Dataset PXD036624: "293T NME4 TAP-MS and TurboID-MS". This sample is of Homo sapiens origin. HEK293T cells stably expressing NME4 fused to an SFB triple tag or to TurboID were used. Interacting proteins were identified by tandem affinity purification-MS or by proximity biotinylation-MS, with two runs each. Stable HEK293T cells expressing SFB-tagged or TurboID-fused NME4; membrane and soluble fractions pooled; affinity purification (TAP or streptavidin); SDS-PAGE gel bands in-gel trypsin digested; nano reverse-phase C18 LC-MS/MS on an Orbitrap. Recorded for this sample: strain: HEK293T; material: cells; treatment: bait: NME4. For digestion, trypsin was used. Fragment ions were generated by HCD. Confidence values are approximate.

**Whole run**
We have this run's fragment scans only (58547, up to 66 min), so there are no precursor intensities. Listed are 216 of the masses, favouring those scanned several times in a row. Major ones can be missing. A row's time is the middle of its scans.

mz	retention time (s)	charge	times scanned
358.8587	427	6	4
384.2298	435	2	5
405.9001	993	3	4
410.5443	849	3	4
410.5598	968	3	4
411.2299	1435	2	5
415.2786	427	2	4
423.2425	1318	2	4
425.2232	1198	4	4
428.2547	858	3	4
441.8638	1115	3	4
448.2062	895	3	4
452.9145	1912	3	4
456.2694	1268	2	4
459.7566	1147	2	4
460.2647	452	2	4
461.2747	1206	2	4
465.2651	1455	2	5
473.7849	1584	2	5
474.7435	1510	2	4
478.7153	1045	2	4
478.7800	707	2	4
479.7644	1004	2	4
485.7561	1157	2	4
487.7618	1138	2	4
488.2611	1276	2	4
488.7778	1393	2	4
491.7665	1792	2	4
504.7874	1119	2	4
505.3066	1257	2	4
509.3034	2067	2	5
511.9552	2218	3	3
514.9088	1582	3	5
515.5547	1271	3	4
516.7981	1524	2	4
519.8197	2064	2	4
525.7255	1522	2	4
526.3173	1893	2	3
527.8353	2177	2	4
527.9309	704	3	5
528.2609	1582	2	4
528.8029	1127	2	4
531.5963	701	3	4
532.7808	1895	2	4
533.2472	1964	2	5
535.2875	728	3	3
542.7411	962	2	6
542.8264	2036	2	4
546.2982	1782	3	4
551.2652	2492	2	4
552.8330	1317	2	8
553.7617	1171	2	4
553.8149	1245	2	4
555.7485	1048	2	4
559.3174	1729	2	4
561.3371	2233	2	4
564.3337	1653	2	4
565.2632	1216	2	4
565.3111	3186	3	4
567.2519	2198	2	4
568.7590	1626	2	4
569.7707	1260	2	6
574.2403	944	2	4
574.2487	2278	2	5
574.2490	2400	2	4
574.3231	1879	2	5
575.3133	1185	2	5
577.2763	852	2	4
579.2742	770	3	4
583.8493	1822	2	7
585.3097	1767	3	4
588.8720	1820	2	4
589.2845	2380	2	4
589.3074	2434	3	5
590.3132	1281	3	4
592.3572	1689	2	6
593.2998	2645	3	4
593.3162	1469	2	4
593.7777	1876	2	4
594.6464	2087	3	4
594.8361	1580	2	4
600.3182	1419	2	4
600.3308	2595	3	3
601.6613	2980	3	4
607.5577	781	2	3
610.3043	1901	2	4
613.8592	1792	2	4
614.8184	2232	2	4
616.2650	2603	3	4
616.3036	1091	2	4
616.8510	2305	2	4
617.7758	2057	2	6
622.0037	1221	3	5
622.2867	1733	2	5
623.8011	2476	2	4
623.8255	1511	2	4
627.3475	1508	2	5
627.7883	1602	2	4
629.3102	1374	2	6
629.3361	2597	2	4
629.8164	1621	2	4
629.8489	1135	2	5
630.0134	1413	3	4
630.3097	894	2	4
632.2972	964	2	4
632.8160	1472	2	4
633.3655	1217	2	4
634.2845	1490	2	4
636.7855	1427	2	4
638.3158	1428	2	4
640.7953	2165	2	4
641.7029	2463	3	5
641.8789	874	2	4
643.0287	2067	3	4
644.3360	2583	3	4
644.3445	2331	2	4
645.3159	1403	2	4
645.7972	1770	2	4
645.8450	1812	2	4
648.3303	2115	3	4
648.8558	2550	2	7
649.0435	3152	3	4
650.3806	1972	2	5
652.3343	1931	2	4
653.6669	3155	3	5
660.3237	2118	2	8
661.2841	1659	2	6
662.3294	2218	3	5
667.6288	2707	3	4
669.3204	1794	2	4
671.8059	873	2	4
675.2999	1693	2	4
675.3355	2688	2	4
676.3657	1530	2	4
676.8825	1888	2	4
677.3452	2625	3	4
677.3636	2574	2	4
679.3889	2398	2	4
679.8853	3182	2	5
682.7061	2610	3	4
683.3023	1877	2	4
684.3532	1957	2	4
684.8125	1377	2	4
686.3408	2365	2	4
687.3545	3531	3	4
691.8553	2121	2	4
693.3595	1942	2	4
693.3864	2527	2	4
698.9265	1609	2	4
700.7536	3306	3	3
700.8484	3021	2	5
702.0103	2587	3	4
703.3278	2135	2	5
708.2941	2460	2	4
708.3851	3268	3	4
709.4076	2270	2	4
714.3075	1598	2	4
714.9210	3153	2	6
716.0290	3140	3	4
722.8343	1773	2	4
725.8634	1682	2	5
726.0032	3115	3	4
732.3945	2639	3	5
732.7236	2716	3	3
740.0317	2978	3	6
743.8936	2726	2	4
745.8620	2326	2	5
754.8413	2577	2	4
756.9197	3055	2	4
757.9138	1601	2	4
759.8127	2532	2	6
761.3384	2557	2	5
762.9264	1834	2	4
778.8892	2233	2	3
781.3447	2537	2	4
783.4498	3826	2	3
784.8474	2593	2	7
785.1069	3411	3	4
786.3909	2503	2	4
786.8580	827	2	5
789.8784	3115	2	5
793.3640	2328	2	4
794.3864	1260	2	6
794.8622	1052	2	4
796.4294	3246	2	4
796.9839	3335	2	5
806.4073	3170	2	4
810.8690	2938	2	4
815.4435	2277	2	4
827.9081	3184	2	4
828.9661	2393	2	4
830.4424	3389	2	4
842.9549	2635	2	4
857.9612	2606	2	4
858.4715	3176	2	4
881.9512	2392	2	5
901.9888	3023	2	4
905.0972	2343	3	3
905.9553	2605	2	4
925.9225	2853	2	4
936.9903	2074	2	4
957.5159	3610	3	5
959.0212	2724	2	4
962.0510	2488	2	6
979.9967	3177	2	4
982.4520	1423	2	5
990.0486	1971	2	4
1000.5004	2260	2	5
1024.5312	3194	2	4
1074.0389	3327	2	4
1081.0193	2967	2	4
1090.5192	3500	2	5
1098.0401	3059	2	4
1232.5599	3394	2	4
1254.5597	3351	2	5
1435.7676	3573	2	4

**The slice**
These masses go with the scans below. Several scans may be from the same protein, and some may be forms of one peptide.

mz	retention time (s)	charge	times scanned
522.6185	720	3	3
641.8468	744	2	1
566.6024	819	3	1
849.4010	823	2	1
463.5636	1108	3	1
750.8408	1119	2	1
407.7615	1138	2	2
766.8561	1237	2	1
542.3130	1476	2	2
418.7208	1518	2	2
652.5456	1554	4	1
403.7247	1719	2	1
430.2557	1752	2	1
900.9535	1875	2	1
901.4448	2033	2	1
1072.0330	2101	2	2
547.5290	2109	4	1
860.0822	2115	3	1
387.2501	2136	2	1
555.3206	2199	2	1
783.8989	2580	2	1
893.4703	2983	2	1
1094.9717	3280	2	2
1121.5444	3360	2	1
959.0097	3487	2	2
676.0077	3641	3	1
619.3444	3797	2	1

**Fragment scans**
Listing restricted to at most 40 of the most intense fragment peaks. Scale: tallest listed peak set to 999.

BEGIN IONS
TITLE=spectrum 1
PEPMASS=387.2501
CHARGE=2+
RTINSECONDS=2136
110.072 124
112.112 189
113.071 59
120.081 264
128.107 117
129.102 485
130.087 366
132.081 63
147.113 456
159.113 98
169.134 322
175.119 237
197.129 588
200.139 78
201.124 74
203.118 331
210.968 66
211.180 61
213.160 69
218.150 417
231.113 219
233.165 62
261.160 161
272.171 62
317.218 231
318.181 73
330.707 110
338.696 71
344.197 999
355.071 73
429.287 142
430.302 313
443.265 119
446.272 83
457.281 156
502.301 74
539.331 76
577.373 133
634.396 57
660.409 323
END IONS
Peak labels: 147.113 [y1 +K] | 218.150 [y2 +A] | 317.218 [y3 +V] | 430.302 [y4 +L] | 577.373 [y5 +F] | 634.396 [y6 +G] | 197.129 [b2 +[Delta:H(2)C(2)]-LG] | 344.197 [b3 +F] | 457.281 [b4 +L] | 129.102 [y1-H2O] | 130.087 [y1-NH3] | 200.139 [y2-H2O] | 201.124 [y2-NH3] | 112.112 [a1] | 169.134 [a2] | 429.287 [a4] | 213.160 [int LV] | 233.165 [int FL-CO] | 261.160 [int FL] | 318.181 [int GFL] | 120.081 [imm(F)]
Best hit: [Delta:H(2)C(2)]-LGFLVAK (prob. 90%)

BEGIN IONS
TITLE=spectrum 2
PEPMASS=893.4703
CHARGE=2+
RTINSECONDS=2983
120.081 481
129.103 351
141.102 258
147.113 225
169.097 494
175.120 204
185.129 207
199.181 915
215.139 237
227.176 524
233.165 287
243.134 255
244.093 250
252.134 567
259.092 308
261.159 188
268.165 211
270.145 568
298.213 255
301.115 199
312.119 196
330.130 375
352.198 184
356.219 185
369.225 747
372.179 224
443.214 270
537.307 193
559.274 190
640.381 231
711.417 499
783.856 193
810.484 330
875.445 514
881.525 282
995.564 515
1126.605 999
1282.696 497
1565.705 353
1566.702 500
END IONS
Peak labels: 175.120 [y1 +R] | 369.225 [y3 +PP] | 640.381 [y6 +ASL] | 711.417 [y7 +A] | 810.484 [y8 +V] | 881.525 [y9 +A] | 995.564 [y10 +N] | 1126.605 [y11 +M] | 1282.696 [y13 +GV] | 261.159 [b2 +FL] | 352.198 [y3-NH3] | 233.165 [a2] | 301.115 [int NEG] | 120.081 [imm(F)]
Best hit: FLNEGVMNAVAASLPPR (prob. 99%)

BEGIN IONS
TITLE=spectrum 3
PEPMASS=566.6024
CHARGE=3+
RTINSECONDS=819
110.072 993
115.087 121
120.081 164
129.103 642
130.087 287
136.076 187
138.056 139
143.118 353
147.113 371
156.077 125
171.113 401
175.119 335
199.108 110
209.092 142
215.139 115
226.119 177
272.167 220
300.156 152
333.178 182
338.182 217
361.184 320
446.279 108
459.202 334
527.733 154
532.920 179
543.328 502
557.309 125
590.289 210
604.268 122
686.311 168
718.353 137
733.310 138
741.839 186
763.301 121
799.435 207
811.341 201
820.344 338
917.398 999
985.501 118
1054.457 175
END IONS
Peak labels: 175.119 [y1 +R] | 361.184 [y3 +GE] | 604.268 [y5 +QD] | 733.310 [y6 +E] | 820.344 [y7 +S] | 917.398 [y8 +P] | 459.202 [y8++] | 1054.457 [y9 +H] | 527.733 [y9++] | 532.920 [y14+++] | 199.108 [b2 +TP] | 741.839 [y13-NH3++] | 171.113 [a2] | 226.119 [int PQ] | 110.072 [imm(H)] | 120.081 [imm(F)]
Best hit: TPQAFVHPSEQDGER (prob. 99%)

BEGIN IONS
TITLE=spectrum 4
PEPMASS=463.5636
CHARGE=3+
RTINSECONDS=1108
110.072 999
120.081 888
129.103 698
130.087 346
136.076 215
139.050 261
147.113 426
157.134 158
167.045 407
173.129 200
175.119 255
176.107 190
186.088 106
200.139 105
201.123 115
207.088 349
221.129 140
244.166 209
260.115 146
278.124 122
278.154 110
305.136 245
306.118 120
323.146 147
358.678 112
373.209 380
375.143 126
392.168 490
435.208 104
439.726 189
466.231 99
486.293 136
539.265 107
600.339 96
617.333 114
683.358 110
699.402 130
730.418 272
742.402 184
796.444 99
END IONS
Peak labels: 147.113 [y1 +K] | 278.154 [y2 +M] | 539.265 [y4 +NF] | 129.103 [y1-H2O] | 130.087 [y1-NH3] | 221.129 [a2] | 110.072 [imm(H)] | 120.081 [imm(F)]
Best hit: FTHVDHINFMK (prob. 90%)

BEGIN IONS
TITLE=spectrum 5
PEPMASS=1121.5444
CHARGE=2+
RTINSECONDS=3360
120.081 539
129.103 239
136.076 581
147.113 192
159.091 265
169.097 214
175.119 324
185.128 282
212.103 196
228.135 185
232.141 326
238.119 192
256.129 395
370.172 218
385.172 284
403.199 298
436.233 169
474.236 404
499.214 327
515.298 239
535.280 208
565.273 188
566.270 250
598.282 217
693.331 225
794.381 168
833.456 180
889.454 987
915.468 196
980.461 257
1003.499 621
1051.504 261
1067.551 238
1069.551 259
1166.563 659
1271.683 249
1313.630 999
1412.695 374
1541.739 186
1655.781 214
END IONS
Peak labels: 175.119 [y1 +R] | 436.233 [y3 +FN] | 565.273 [y4 +E] | 693.331 [y5 +Q] | 889.454 [y7 +PV] | 1003.499 [y8 +N] | 1166.563 [y9 +Y] | 1313.630 [y10 +F] | 1412.695 [y11 +V] | 1541.739 [y12 +E] | 1655.781 [y13 +N] | 185.128 [b2 +IA] | 212.103 [int NP] | 228.135 [int VQ] | 238.119 [int PSA-H2O] | 256.129 [int PSA] | 370.172 [int PSAN] | 403.199 [int AFPS] | 474.236 [int YNPV] | 499.214 [int PSANE] | 598.282 [int PSANEV] | 120.081 [imm(F)] | 136.076 [imm(Y)]
Best hit: IAFPSANEVFYNPVQEFNR (prob. 90%)

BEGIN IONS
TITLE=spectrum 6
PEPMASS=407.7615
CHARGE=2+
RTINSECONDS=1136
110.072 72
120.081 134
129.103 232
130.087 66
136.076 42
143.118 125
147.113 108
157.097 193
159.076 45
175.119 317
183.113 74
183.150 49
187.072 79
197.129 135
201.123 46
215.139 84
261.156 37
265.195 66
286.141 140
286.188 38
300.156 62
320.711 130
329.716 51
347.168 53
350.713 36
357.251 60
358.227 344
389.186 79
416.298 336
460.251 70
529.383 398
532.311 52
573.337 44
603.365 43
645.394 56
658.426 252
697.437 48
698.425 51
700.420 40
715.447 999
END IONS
Peak labels: 147.113 [y1 +K] | 416.298 [y3 +RL] | 529.383 [y4 +L] | 265.195 [y4++] | 715.447 [y6 +AD] | 358.227 [y6++] | 286.141 [b3 +VAD] | 129.103 [y1-H2O] | 130.087 [y1-NH3] | 697.437 [y6-H2O] | 698.425 [y6-NH3] | 143.118 [a2] | 159.076 [int AD-CO] | 187.072 [int AD] | 300.156 [int ADL]
Best hit: VADLRLK (prob. 35%)

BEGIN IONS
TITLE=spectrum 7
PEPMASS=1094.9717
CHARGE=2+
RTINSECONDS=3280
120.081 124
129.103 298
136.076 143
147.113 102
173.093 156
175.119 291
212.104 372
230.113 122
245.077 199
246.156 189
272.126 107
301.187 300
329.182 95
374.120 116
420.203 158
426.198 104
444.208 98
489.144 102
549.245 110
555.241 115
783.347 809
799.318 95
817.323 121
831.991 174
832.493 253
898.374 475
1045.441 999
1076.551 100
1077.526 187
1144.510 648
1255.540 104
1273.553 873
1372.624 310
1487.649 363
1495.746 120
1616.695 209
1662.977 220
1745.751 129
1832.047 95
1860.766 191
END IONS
Peak labels: 175.119 [y1 +R] | 420.203 [y3 +NM] | 549.245 [y4 +E] | 783.347 [y6 +SF] | 898.374 [y7 +D] | 1273.553 [y10 +EVF] | 1372.624 [y11 +V] | 1487.649 [y12 +D] | 1616.695 [y13 +E] | 1745.751 [y14 +E] | 1860.766 [y15 +D] | 173.093 [b2 +AT] | 230.113 [b3 +G] | 329.182 [b4 +V] | 444.208 [b5 +D] | 817.323 [b8 +EED] | 1045.441 [b10 +VE] | 1144.510 [b11 +V] | 1255.540 [y10-H2O] | 212.104 [b3-H2O] | 426.198 [b5-H2O] | 555.241 [b6-H2O] | 799.318 [b8-H2O] | 301.187 [a4] | 245.077 [int DE] | 272.126 [int GVD] | 374.120 [int DEE] | 489.144 [int DEED] | 120.081 [imm(F)]
Best hit: ATGVDEEDVEVFDSFENMR (prob. 99%)

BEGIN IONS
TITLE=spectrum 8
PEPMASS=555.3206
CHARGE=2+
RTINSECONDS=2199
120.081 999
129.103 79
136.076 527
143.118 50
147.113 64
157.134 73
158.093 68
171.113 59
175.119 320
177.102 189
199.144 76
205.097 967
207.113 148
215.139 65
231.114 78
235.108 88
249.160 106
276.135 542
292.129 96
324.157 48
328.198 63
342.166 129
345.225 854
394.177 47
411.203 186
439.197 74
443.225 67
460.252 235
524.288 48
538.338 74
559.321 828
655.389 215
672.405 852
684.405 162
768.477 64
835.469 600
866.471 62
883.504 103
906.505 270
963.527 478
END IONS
Peak labels: 175.119 [y1 +R] | 655.389 [y7] | 328.198 [y7++] | 768.477 [y8 +L] | 883.504 [y9 +D] | 342.166 [b3 +[Delta:H(2)C(2)]-ISD] | 158.093 [y1-NH3] | 866.471 [y9-NH3] | 324.157 [b3-H2O] | 199.144 [a2]
Best hit: [Delta:H(2)C(2)]-ISDLGGGVPLR (prob. 40%)

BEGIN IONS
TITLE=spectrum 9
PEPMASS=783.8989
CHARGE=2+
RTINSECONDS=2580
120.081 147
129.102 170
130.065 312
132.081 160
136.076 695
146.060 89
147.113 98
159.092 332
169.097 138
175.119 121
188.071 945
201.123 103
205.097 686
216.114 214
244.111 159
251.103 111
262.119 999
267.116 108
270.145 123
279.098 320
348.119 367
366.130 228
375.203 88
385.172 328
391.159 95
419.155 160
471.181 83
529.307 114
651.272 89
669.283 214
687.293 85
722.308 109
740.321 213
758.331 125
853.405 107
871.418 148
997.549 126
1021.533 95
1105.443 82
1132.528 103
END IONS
Peak labels: none
Best hit: unassigned

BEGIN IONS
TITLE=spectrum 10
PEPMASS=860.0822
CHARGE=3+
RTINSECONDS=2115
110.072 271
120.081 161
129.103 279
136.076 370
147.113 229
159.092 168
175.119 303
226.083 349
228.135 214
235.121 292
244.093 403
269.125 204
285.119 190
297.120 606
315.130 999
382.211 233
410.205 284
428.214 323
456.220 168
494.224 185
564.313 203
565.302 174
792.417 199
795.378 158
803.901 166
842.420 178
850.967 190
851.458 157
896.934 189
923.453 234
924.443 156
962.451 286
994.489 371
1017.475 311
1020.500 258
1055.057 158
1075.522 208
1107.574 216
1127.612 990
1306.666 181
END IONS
Peak labels: 147.113 [y1 +K] | 792.417 [y7] | 923.453 [y8 +M] | 994.489 [y9 +A] | 1107.574 [y10 +L] | 1306.666 [y12 +AQ] | 1075.522 [y20++] | 244.093 [b2 +EN] | 315.130 [b3 +A] | 428.214 [b4 +L] | 129.103 [y1-H2O] | 1017.475 [y19-NH3++] | 226.083 [b2-H2O] | 297.120 [b3-H2O] | 410.205 [b4-H2O] | 228.135 [int VQ] | 110.072 [imm(H)]
Best hit: ENALVQMADGNQAQLAMSHLNGHK at M+1 (prob. 60%); ENALVQMADGN[Deamidated]QAQLAMSHLNGHK (prob. 25%); ENALVQMADGNQ[Deamidated]AQLAMSHLNGHK (prob. 5%)

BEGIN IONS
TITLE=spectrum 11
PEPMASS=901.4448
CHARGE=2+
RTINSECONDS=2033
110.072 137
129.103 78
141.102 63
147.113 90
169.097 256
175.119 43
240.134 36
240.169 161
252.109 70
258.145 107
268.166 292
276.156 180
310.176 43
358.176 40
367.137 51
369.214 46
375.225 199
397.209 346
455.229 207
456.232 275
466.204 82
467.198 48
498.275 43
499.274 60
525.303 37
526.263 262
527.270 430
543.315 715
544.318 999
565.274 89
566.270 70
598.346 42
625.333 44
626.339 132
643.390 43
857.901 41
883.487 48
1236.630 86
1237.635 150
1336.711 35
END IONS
Peak labels: 147.113 [y1 +K] | 310.176 [y2 +Y] | 252.109 [b2 +HN] | 367.137 [b3 +D] | 466.204 [b4 +V] | 565.274 [b5 +V] | 129.103 [y1-H2O] | 110.072 [imm(H)]
Best hit: HNDVVPTMAQ[Deamidated]GVIEYK (prob. 75%); HNDVVPTMAQ[Deamidated]GVLEYK (prob. 10%)

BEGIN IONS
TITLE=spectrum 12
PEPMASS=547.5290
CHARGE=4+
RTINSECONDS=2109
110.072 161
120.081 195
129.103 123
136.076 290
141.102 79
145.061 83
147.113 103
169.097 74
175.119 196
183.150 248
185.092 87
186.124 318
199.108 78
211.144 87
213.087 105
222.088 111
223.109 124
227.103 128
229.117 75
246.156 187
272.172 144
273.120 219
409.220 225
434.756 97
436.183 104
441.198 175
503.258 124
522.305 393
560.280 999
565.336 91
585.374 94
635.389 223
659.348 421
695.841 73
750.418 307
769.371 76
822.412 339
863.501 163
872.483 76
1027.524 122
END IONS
Peak labels: 147.113 [y1 +K] | 1027.524 [y8] | 695.841 [y11++ +PEH] | 769.371 [y12++ +F] | 129.103 [y1-H2O] | 822.412 [b14-H2O++] | 186.124 [a2] | 110.072 [imm(H)] | 120.081 [imm(F)]
Best hit: NVPLPEFPEHPFQEEHLK (prob. 60%)
Probable second peptide in the scan: ETLDILYAR (2+), giving 175.119 [y1] | 246.156 [y2] | 409.220 [y3] | 522.305 [y4] | 635.389 [y5] | 750.418 [y6] | 863.501 [y7]

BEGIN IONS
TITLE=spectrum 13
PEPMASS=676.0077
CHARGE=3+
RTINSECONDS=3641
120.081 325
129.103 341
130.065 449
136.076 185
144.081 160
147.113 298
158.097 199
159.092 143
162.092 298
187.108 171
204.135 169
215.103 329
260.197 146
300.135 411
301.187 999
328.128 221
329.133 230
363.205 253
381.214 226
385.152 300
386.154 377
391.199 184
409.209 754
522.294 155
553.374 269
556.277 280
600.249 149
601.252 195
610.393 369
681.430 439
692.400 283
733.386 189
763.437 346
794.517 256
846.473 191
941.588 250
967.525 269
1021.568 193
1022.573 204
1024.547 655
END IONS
Peak labels: 733.386 [y6] | 846.473 [y7 +L] | 162.092 [a1] | 120.081 [imm(F)] | 136.076 [imm(Y)]
Best hit: [Acetyl]-FSQLAEAYEVLSDEVKR (prob. 30%)

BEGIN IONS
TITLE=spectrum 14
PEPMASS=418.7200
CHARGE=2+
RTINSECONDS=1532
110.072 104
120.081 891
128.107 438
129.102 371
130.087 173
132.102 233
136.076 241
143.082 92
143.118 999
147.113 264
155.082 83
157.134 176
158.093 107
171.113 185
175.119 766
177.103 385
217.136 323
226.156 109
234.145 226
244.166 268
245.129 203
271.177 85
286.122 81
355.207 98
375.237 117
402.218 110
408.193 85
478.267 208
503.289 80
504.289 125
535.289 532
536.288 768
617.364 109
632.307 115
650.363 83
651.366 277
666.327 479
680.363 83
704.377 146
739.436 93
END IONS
Peak labels: 147.113 [y1 +K] | 234.145 [y2 +S] | 478.267 [y4 +PF] | 535.289 [y5 +G] | 666.327 [y6 +M] | 171.113 [b2 +GL] | 129.102 [y1-H2O] | 130.087 [y1-NH3] | 143.118 [a2] | 286.122 [int MGP] | 120.081 [imm(F)]
Best hit: GLMGPFSK (prob. 99%)

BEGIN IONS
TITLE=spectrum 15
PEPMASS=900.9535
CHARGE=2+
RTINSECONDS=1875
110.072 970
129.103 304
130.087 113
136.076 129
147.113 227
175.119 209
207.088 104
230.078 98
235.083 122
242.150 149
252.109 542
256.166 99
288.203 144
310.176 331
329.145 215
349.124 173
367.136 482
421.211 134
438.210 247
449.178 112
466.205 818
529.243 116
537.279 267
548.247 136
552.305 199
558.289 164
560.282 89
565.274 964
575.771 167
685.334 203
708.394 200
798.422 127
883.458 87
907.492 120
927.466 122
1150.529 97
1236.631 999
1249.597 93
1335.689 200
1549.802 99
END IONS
Peak labels: 147.113 [y1 +K] | 310.176 [y2 +Y] | 552.305 [y4 +IE] | 708.394 [y6 +GV] | 907.492 [y8 +AQ] | 1236.631 [y11 +PTM] | 1335.689 [y12 +V] | 1549.802 [y14 +DV] | 252.109 [b2 +HN] | 367.136 [b3 +D] | 466.205 [b4 +V] | 565.274 [b5 +V] | 1150.529 [b11] | 575.771 [b11++] | 1249.597 [b12 +V] | 129.103 [y1-H2O] | 130.087 [y1-NH3] | 421.211 [y3-H2O] | 235.083 [b2-NH3] | 349.124 [b3-H2O] | 449.178 [b4-NH3] | 548.247 [b5-NH3] | 438.210 [a4] | 537.279 [a5] | 230.078 [int ND] | 329.145 [int NDV] | 529.243 [int PTMAQ] | 110.072 [imm(H)] | 136.076 [imm(Y)]
Best hit: HNDVVPTMAQGVIEYK (prob. 70%); HNDVVPTMAQGVLEYK (prob. 30%)

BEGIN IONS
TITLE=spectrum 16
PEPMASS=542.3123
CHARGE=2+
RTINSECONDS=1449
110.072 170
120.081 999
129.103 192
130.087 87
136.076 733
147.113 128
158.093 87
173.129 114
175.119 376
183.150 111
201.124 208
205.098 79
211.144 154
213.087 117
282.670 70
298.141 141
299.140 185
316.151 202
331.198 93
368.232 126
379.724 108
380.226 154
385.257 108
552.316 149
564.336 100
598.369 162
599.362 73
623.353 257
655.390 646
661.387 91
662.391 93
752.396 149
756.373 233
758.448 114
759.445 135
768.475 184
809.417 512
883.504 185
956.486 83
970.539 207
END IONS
Peak labels: 175.119 [y1 +R] | 385.257 [y3 +PL] | 598.369 [y6 +GGV] | 655.390 [y7 +G] | 768.475 [y8 +L] | 883.504 [y9 +D] | 970.539 [y10 +S] | 201.124 [b2 +IS] | 316.151 [b3 +D] | 158.093 [y1-NH3] | 368.232 [y3-NH3] | 298.141 [b3-H2O] | 173.129 [a2]
Best hit: ISDLGGGVPLR (prob. 99%)
Probable second peptide in the scan: GAFGEATLYR (2+), giving 552.316 [y4] | 623.353 [y5] | 752.396 [y6] | 809.417 [y7] | 956.486 [y8]

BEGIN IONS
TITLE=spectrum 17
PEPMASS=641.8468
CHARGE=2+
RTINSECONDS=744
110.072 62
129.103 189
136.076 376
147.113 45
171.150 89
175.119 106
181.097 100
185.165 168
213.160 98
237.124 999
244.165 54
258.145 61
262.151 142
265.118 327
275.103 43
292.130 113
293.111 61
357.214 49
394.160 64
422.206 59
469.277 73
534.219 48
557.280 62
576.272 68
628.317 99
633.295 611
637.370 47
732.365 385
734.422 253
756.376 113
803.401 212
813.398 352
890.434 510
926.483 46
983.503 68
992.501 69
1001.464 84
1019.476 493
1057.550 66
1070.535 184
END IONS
Peak labels: 175.119 [y1 +R] | 557.280 [y5] | 628.317 [y6 +A] | 756.376 [y8 +GA] | 813.398 [y9 +G] | 926.483 [y10 +L] | 983.503 [y11 +G] | 1070.535 [y12 +S] | 213.160 [b2 +VL] | 357.214 [b4 +SG] | 637.370 [b8-H2O] | 185.165 [a2] | 258.145 [int LSG] | 110.072 [imm(H)]
Best hit: VLSGLGGAAASSHR (prob. 99%)

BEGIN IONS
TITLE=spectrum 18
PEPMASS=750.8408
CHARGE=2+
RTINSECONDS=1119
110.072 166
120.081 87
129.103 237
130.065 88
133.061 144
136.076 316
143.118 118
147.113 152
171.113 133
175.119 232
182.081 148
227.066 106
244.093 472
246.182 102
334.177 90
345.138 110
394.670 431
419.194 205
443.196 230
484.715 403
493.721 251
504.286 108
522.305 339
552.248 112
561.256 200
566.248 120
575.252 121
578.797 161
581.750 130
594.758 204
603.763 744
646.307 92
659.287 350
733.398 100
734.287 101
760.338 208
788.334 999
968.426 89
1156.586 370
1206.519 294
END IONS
Peak labels: 182.081 [y1 +Y] | 659.287 [b5] | 788.334 [b6 +E] | 394.670 [b6++] | 443.196 [b7++ +P] | 493.721 [b8++ +T] | 575.252 [b9++ +Y] | 1206.519 [b10 +G] | 603.763 [b10++] | 334.177 [y3-H2O] | 968.426 [b8-H2O] | 484.715 [b8-H2O++] | 566.248 [b9-H2O++] | 594.758 [b10-H2O++] | 760.338 [a6] | 143.118 [int GI-CO] | 171.113 [int GI] | 419.194 [int PTYG] | 110.072 [imm(H)] | 136.076 [imm(Y)]
Best hit: YRDSHEPTYGIY (prob. 99%)

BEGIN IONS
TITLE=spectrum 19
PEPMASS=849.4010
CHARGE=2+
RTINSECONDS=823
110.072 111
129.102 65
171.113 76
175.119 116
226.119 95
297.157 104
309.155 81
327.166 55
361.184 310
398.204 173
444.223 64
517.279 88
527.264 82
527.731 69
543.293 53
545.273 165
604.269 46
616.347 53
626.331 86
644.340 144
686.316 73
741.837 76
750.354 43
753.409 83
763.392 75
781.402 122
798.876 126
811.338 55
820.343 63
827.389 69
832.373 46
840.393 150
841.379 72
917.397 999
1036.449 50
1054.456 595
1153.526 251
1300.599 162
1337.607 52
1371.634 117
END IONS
The same neutral mass as scan 3, in a different charge state and at about the same time. The peaks in common include that scan's y1, y3, y5, y7, y8, y9 and y9++.
Peak labels: 175.119 [y1 +R] | 361.184 [y3 +GE] | 604.269 [y5 +QD] | 820.343 [y7 +SE] | 917.397 [y8 +P] | 1054.456 [y9 +H] | 527.731 [y9++] | 1153.526 [y10 +V] | 1300.599 [y11 +F] | 1371.634 [y12 +A] | 686.316 [y12++] | 750.354 [y13++ +Q] | 798.876 [y14++ +P] | 327.166 [b3 +TPQ] | 398.204 [b4 +A] | 545.273 [b5 +F] | 644.340 [b6 +V] | 781.402 [b7 +H] | 1337.607 [b12] | 1036.449 [y9-H2O] | 741.837 [y13-NH3++] | 309.155 [b3-H2O] | 527.264 [b5-H2O] | 626.331 [b6-H2O] | 763.392 [b7-H2O] | 171.113 [a2] | 517.279 [a5] | 616.347 [a6] | 753.409 [a7] | 840.393 [precursor-H2O++] | 226.119 [int PQ] | 297.157 [int PQA] | 444.223 [int PQAF] | 543.293 [int PQAFV] | 110.072 [imm(H)]
Best hit: TPQAFVHPSEQDGER (prob. 99%)

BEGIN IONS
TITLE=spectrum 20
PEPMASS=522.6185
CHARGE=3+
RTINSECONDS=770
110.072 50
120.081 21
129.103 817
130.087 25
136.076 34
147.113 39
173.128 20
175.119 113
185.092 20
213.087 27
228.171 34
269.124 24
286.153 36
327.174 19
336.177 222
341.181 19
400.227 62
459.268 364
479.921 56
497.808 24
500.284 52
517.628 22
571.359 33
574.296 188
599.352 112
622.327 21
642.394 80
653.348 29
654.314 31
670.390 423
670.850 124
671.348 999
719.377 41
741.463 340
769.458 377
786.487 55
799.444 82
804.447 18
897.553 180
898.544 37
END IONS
Peak labels: 175.119 [y1 +R] | 622.327 [y11++] | 670.850 [y12++ +P] | 719.377 [y13++ +P] | 479.921 [y13+++]
Best hit: KPPMNSMR[Dimethyl]GGLPPR (prob. 30%)

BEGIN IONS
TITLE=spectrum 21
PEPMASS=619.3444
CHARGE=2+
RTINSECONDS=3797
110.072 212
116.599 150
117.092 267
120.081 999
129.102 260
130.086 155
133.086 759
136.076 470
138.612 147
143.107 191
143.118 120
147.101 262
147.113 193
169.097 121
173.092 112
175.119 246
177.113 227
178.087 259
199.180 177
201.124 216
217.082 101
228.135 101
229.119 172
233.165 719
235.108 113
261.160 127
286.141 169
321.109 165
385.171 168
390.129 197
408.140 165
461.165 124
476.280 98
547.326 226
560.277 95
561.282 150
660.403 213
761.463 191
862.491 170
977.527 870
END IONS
Peak labels: 175.119 [y1 +R] | 476.280 [y4 +ITS] | 547.326 [y5 +A] | 660.403 [y6 +L] | 761.463 [y7 +T] | 862.491 [y8 +T] | 977.527 [y9 +D] | 261.160 [b2 +FI] | 560.277 [b5-H2O] | 233.165 [a2] | 201.124 [int ID-CO] | 217.082 [int DT] | 229.119 [int ID] | 120.081 [imm(F)]
Best hit: FIDTTLAITSR (prob. 99%)

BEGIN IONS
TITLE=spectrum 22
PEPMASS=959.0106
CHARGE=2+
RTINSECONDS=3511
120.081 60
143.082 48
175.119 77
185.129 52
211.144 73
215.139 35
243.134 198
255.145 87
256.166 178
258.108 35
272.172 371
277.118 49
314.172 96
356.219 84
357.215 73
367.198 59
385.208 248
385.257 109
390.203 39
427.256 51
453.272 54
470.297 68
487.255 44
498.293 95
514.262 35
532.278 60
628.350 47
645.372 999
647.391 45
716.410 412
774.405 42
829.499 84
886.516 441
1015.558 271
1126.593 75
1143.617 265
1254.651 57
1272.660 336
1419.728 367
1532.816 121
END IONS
Peak labels: 175.119 [y1 +R] | 886.516 [y7] | 1015.558 [y8 +E] | 1143.617 [y9 +K] | 1272.660 [y10 +E] | 1254.651 [b10] | 514.262 [y4-NH3] | 1126.593 [y9-NH3] | 357.215 [a3] | 356.219 [int ELL]
Best hit: KQQQEEKELLEQEVR at M+3 (prob. 55%)

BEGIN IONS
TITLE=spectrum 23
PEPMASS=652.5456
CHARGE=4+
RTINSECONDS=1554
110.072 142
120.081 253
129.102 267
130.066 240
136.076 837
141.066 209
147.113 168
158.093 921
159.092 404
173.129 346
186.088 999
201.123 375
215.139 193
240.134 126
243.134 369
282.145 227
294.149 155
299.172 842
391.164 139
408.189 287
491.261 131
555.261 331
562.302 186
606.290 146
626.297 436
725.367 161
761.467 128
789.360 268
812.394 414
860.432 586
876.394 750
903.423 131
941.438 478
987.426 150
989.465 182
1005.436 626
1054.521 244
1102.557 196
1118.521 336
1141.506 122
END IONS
Peak labels: none
Best hit: no peptide assigned

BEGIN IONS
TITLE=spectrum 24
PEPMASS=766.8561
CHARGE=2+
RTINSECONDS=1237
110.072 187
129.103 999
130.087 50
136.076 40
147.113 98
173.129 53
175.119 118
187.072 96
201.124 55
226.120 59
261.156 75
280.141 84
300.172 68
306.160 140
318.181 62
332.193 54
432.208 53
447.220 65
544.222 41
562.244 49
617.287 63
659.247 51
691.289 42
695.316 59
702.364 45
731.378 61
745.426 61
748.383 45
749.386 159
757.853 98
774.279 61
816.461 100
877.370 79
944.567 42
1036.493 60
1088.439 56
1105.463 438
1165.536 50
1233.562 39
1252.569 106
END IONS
Peak labels: 147.113 [y1 +K] | 261.156 [y2 +N] | 332.193 [y3 +A] | 447.220 [y4 +D] | 562.244 [y5 +D] | 691.289 [y6 +E] | 877.370 [y7 +W] | 1105.463 [y9 +PM] | 1233.562 [y10 +K] | 617.287 [y10++] | 187.072 [b2 +EG] | 129.103 [y1-H2O] | 130.087 [y1-NH3] | 1088.439 [y9-NH3] | 757.853 [precursor-H2O++] | 544.222 [int PMWE] | 659.247 [int PMWED] | 774.279 [int PMWEDD]
Best hit: EGIKPMWEDDANK (prob. 99%)

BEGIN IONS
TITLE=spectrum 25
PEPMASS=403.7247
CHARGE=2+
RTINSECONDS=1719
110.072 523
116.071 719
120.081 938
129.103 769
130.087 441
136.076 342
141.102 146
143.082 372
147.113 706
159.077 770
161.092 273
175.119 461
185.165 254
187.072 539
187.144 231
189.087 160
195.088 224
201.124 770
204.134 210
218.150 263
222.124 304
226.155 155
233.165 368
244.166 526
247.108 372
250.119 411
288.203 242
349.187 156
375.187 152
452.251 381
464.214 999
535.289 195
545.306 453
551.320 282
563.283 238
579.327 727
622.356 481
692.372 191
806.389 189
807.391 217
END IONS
Peak labels: 147.113 [y1 +K] | 244.166 [y2 +P] | 349.187 [b3 +GKY] | 464.214 [b4 +D] | 563.283 [b5 +V] | 129.103 [y1-H2O] | 130.087 [y1-NH3] | 226.155 [y2-H2O] | 535.289 [a5] | 136.076 [imm(Y)]
Best hit: GKYDVPK (prob. 98%)

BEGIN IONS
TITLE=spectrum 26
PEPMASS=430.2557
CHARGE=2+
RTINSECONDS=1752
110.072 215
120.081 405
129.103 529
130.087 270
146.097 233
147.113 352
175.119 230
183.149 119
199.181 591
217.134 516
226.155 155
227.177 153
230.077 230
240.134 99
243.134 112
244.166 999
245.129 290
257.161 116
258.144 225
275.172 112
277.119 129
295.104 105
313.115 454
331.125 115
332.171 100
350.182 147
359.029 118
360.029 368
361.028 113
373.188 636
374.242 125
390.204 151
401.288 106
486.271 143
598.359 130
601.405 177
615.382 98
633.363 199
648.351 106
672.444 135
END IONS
Peak labels: 147.113 [y1 +K] | 275.172 [y2 +Q] | 374.242 [y3 +V] | 244.166 [y4++ +I] | 615.382 [y5 +Q] | 245.129 [b2 +[Delta:H(2)C(2)]-FA] | 373.188 [b3 +Q] | 486.271 [b4 +I] | 129.103 [y1-H2O] | 130.087 [y1-NH3] | 257.161 [y2-H2O] | 258.144 [y2-NH3] | 598.359 [y5-NH3] | 146.097 [a1] | 217.134 [a2] | 120.081 [imm(F)]
Best hit: [Delta:H(2)C(2)]-FAQIVQK (prob. 90%)

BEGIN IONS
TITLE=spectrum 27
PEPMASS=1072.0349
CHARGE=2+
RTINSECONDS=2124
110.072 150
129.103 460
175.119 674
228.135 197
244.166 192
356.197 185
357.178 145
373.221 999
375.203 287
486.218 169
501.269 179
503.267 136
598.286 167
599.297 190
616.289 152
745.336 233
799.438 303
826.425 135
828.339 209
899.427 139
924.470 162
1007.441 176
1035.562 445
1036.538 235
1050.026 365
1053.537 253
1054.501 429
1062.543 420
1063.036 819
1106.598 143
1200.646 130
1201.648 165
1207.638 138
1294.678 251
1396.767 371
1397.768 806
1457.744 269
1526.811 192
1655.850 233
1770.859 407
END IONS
Peak labels: 175.119 [y1 +R] | 373.221 [y3 +PT] | 799.438 [y7] | 375.203 [b3 +LFN] | 1770.859 [b15] | 356.197 [y3-NH3] | 1035.562 [y9-NH3] | 1106.598 [y10-NH3] | 1207.638 [y11-NH3] | 1294.678 [y12-NH3] | 1457.744 [y13-NH3] | 1063.036 [precursor-H2O++] | 357.178 [int STAP]
Best hit: LFNYMYSTAPRPSLEPTR (prob. 60%)

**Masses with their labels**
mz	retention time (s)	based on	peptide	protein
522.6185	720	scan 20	KPPMNSMR[Dimethyl]GGLPPR (only a guess)	EWSR1, if the peptide is right
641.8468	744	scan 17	VLSGLGGAAASSHR	HEATR5B
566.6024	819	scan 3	TPQAFVHPSEQDGER	THUMPD3
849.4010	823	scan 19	TPQAFVHPSEQDGER	THUMPD3
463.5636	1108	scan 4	FTHVDHINFMK	FASTKD5
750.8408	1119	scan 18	YRDSHEPTYGIY	MRPL38
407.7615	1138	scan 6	VADLRLK (only a guess)	-
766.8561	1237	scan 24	EGIKPMWEDDANK	EIF4E2
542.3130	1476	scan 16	ISDLGGGVPLR	PDK3
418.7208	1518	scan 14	GLMGPFSK	AASS
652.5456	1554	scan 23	unknown	-
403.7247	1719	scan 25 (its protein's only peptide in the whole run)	GKYDVPK	MELK (rests on one peptide)
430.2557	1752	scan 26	[Delta:H(2)C(2)]-FAQIVQK	TIMM8B
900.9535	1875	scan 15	HNDVVPTMAQGVIEYK (I or L uncertain)	PDK3 (or a close relative)
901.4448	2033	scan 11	HNDVVPTMAQ[Deamidated]GVIEYK (I or L uncertain)	PDK3 (or a close relative)
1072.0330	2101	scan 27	LFNYMYSTAPRPSLEPTR (uncertain)	PDK3, if the peptide is right
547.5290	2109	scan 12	NVPLPEFPEHPFQEEHLK (uncertain)	IDE, if the peptide is right
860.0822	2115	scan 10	ENALVQMADGNQAQLAMSHLNGHK at M+1 (modification uncertain)	PTBP1
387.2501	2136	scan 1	[Delta:H(2)C(2)]-LGFLVAK	AASS (or a close relative)
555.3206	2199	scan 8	[Delta:H(2)C(2)]-ISDLGGGVPLR (only a guess)	PDK3, if the peptide is right
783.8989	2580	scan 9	unknown	-
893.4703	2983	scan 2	FLNEGVMNAVAASLPPR	FASTKD5
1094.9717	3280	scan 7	ATGVDEEDVEVFDSFENMR	FASTKD5
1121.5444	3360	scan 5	IAFPSANEVFYNPVQEFNR	TRMT1
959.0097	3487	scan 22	KQQQEEKELLEQEVR at M+3 (uncertain)	FYCO1, if the peptide is right
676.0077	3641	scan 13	[Acetyl]-FSQLAEAYEVLSDEVKR (only a guess)	DNAJA3, if the peptide is right
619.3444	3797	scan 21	FIDTTLAITSR	TIMM8B

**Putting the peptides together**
- Scans 1 and 14: 2 peptides of Alpha-aminoadipic semialdehyde synthase, mitochondrial (AASS, Q9UDR5). These scans cover residues 540-546 and 894-901 of its 926 residues. 1 of the peptides could also come from a close relative.
- Scans 2, 4 and 7: 3 peptides of FAST kinase domain-containing protein 5, mitochondrial (FASTKD5, Q7L8L6). These scans cover residues 98-116, 365-375 and 405-421 of its 764 residues.
- Scans 11, 15 and 16: 2 peptides of [Pyruvate dehydrogenase (acetyl-transferring)] kinase isozyme 3, mitochondrial (PDK3, Q15120). These scans cover residues 119-134 and 285-295 of its 406 residues. 1 of the peptides could also come from a close relative. Scans 8 and 27 may belong here too.
- Scans 21 and 26: 2 peptides of Mitochondrial import inner membrane translocase subunit Tim8 B (TIMM8B, Q9Y5J9). These scans cover residues 63-80 of its 83 residues.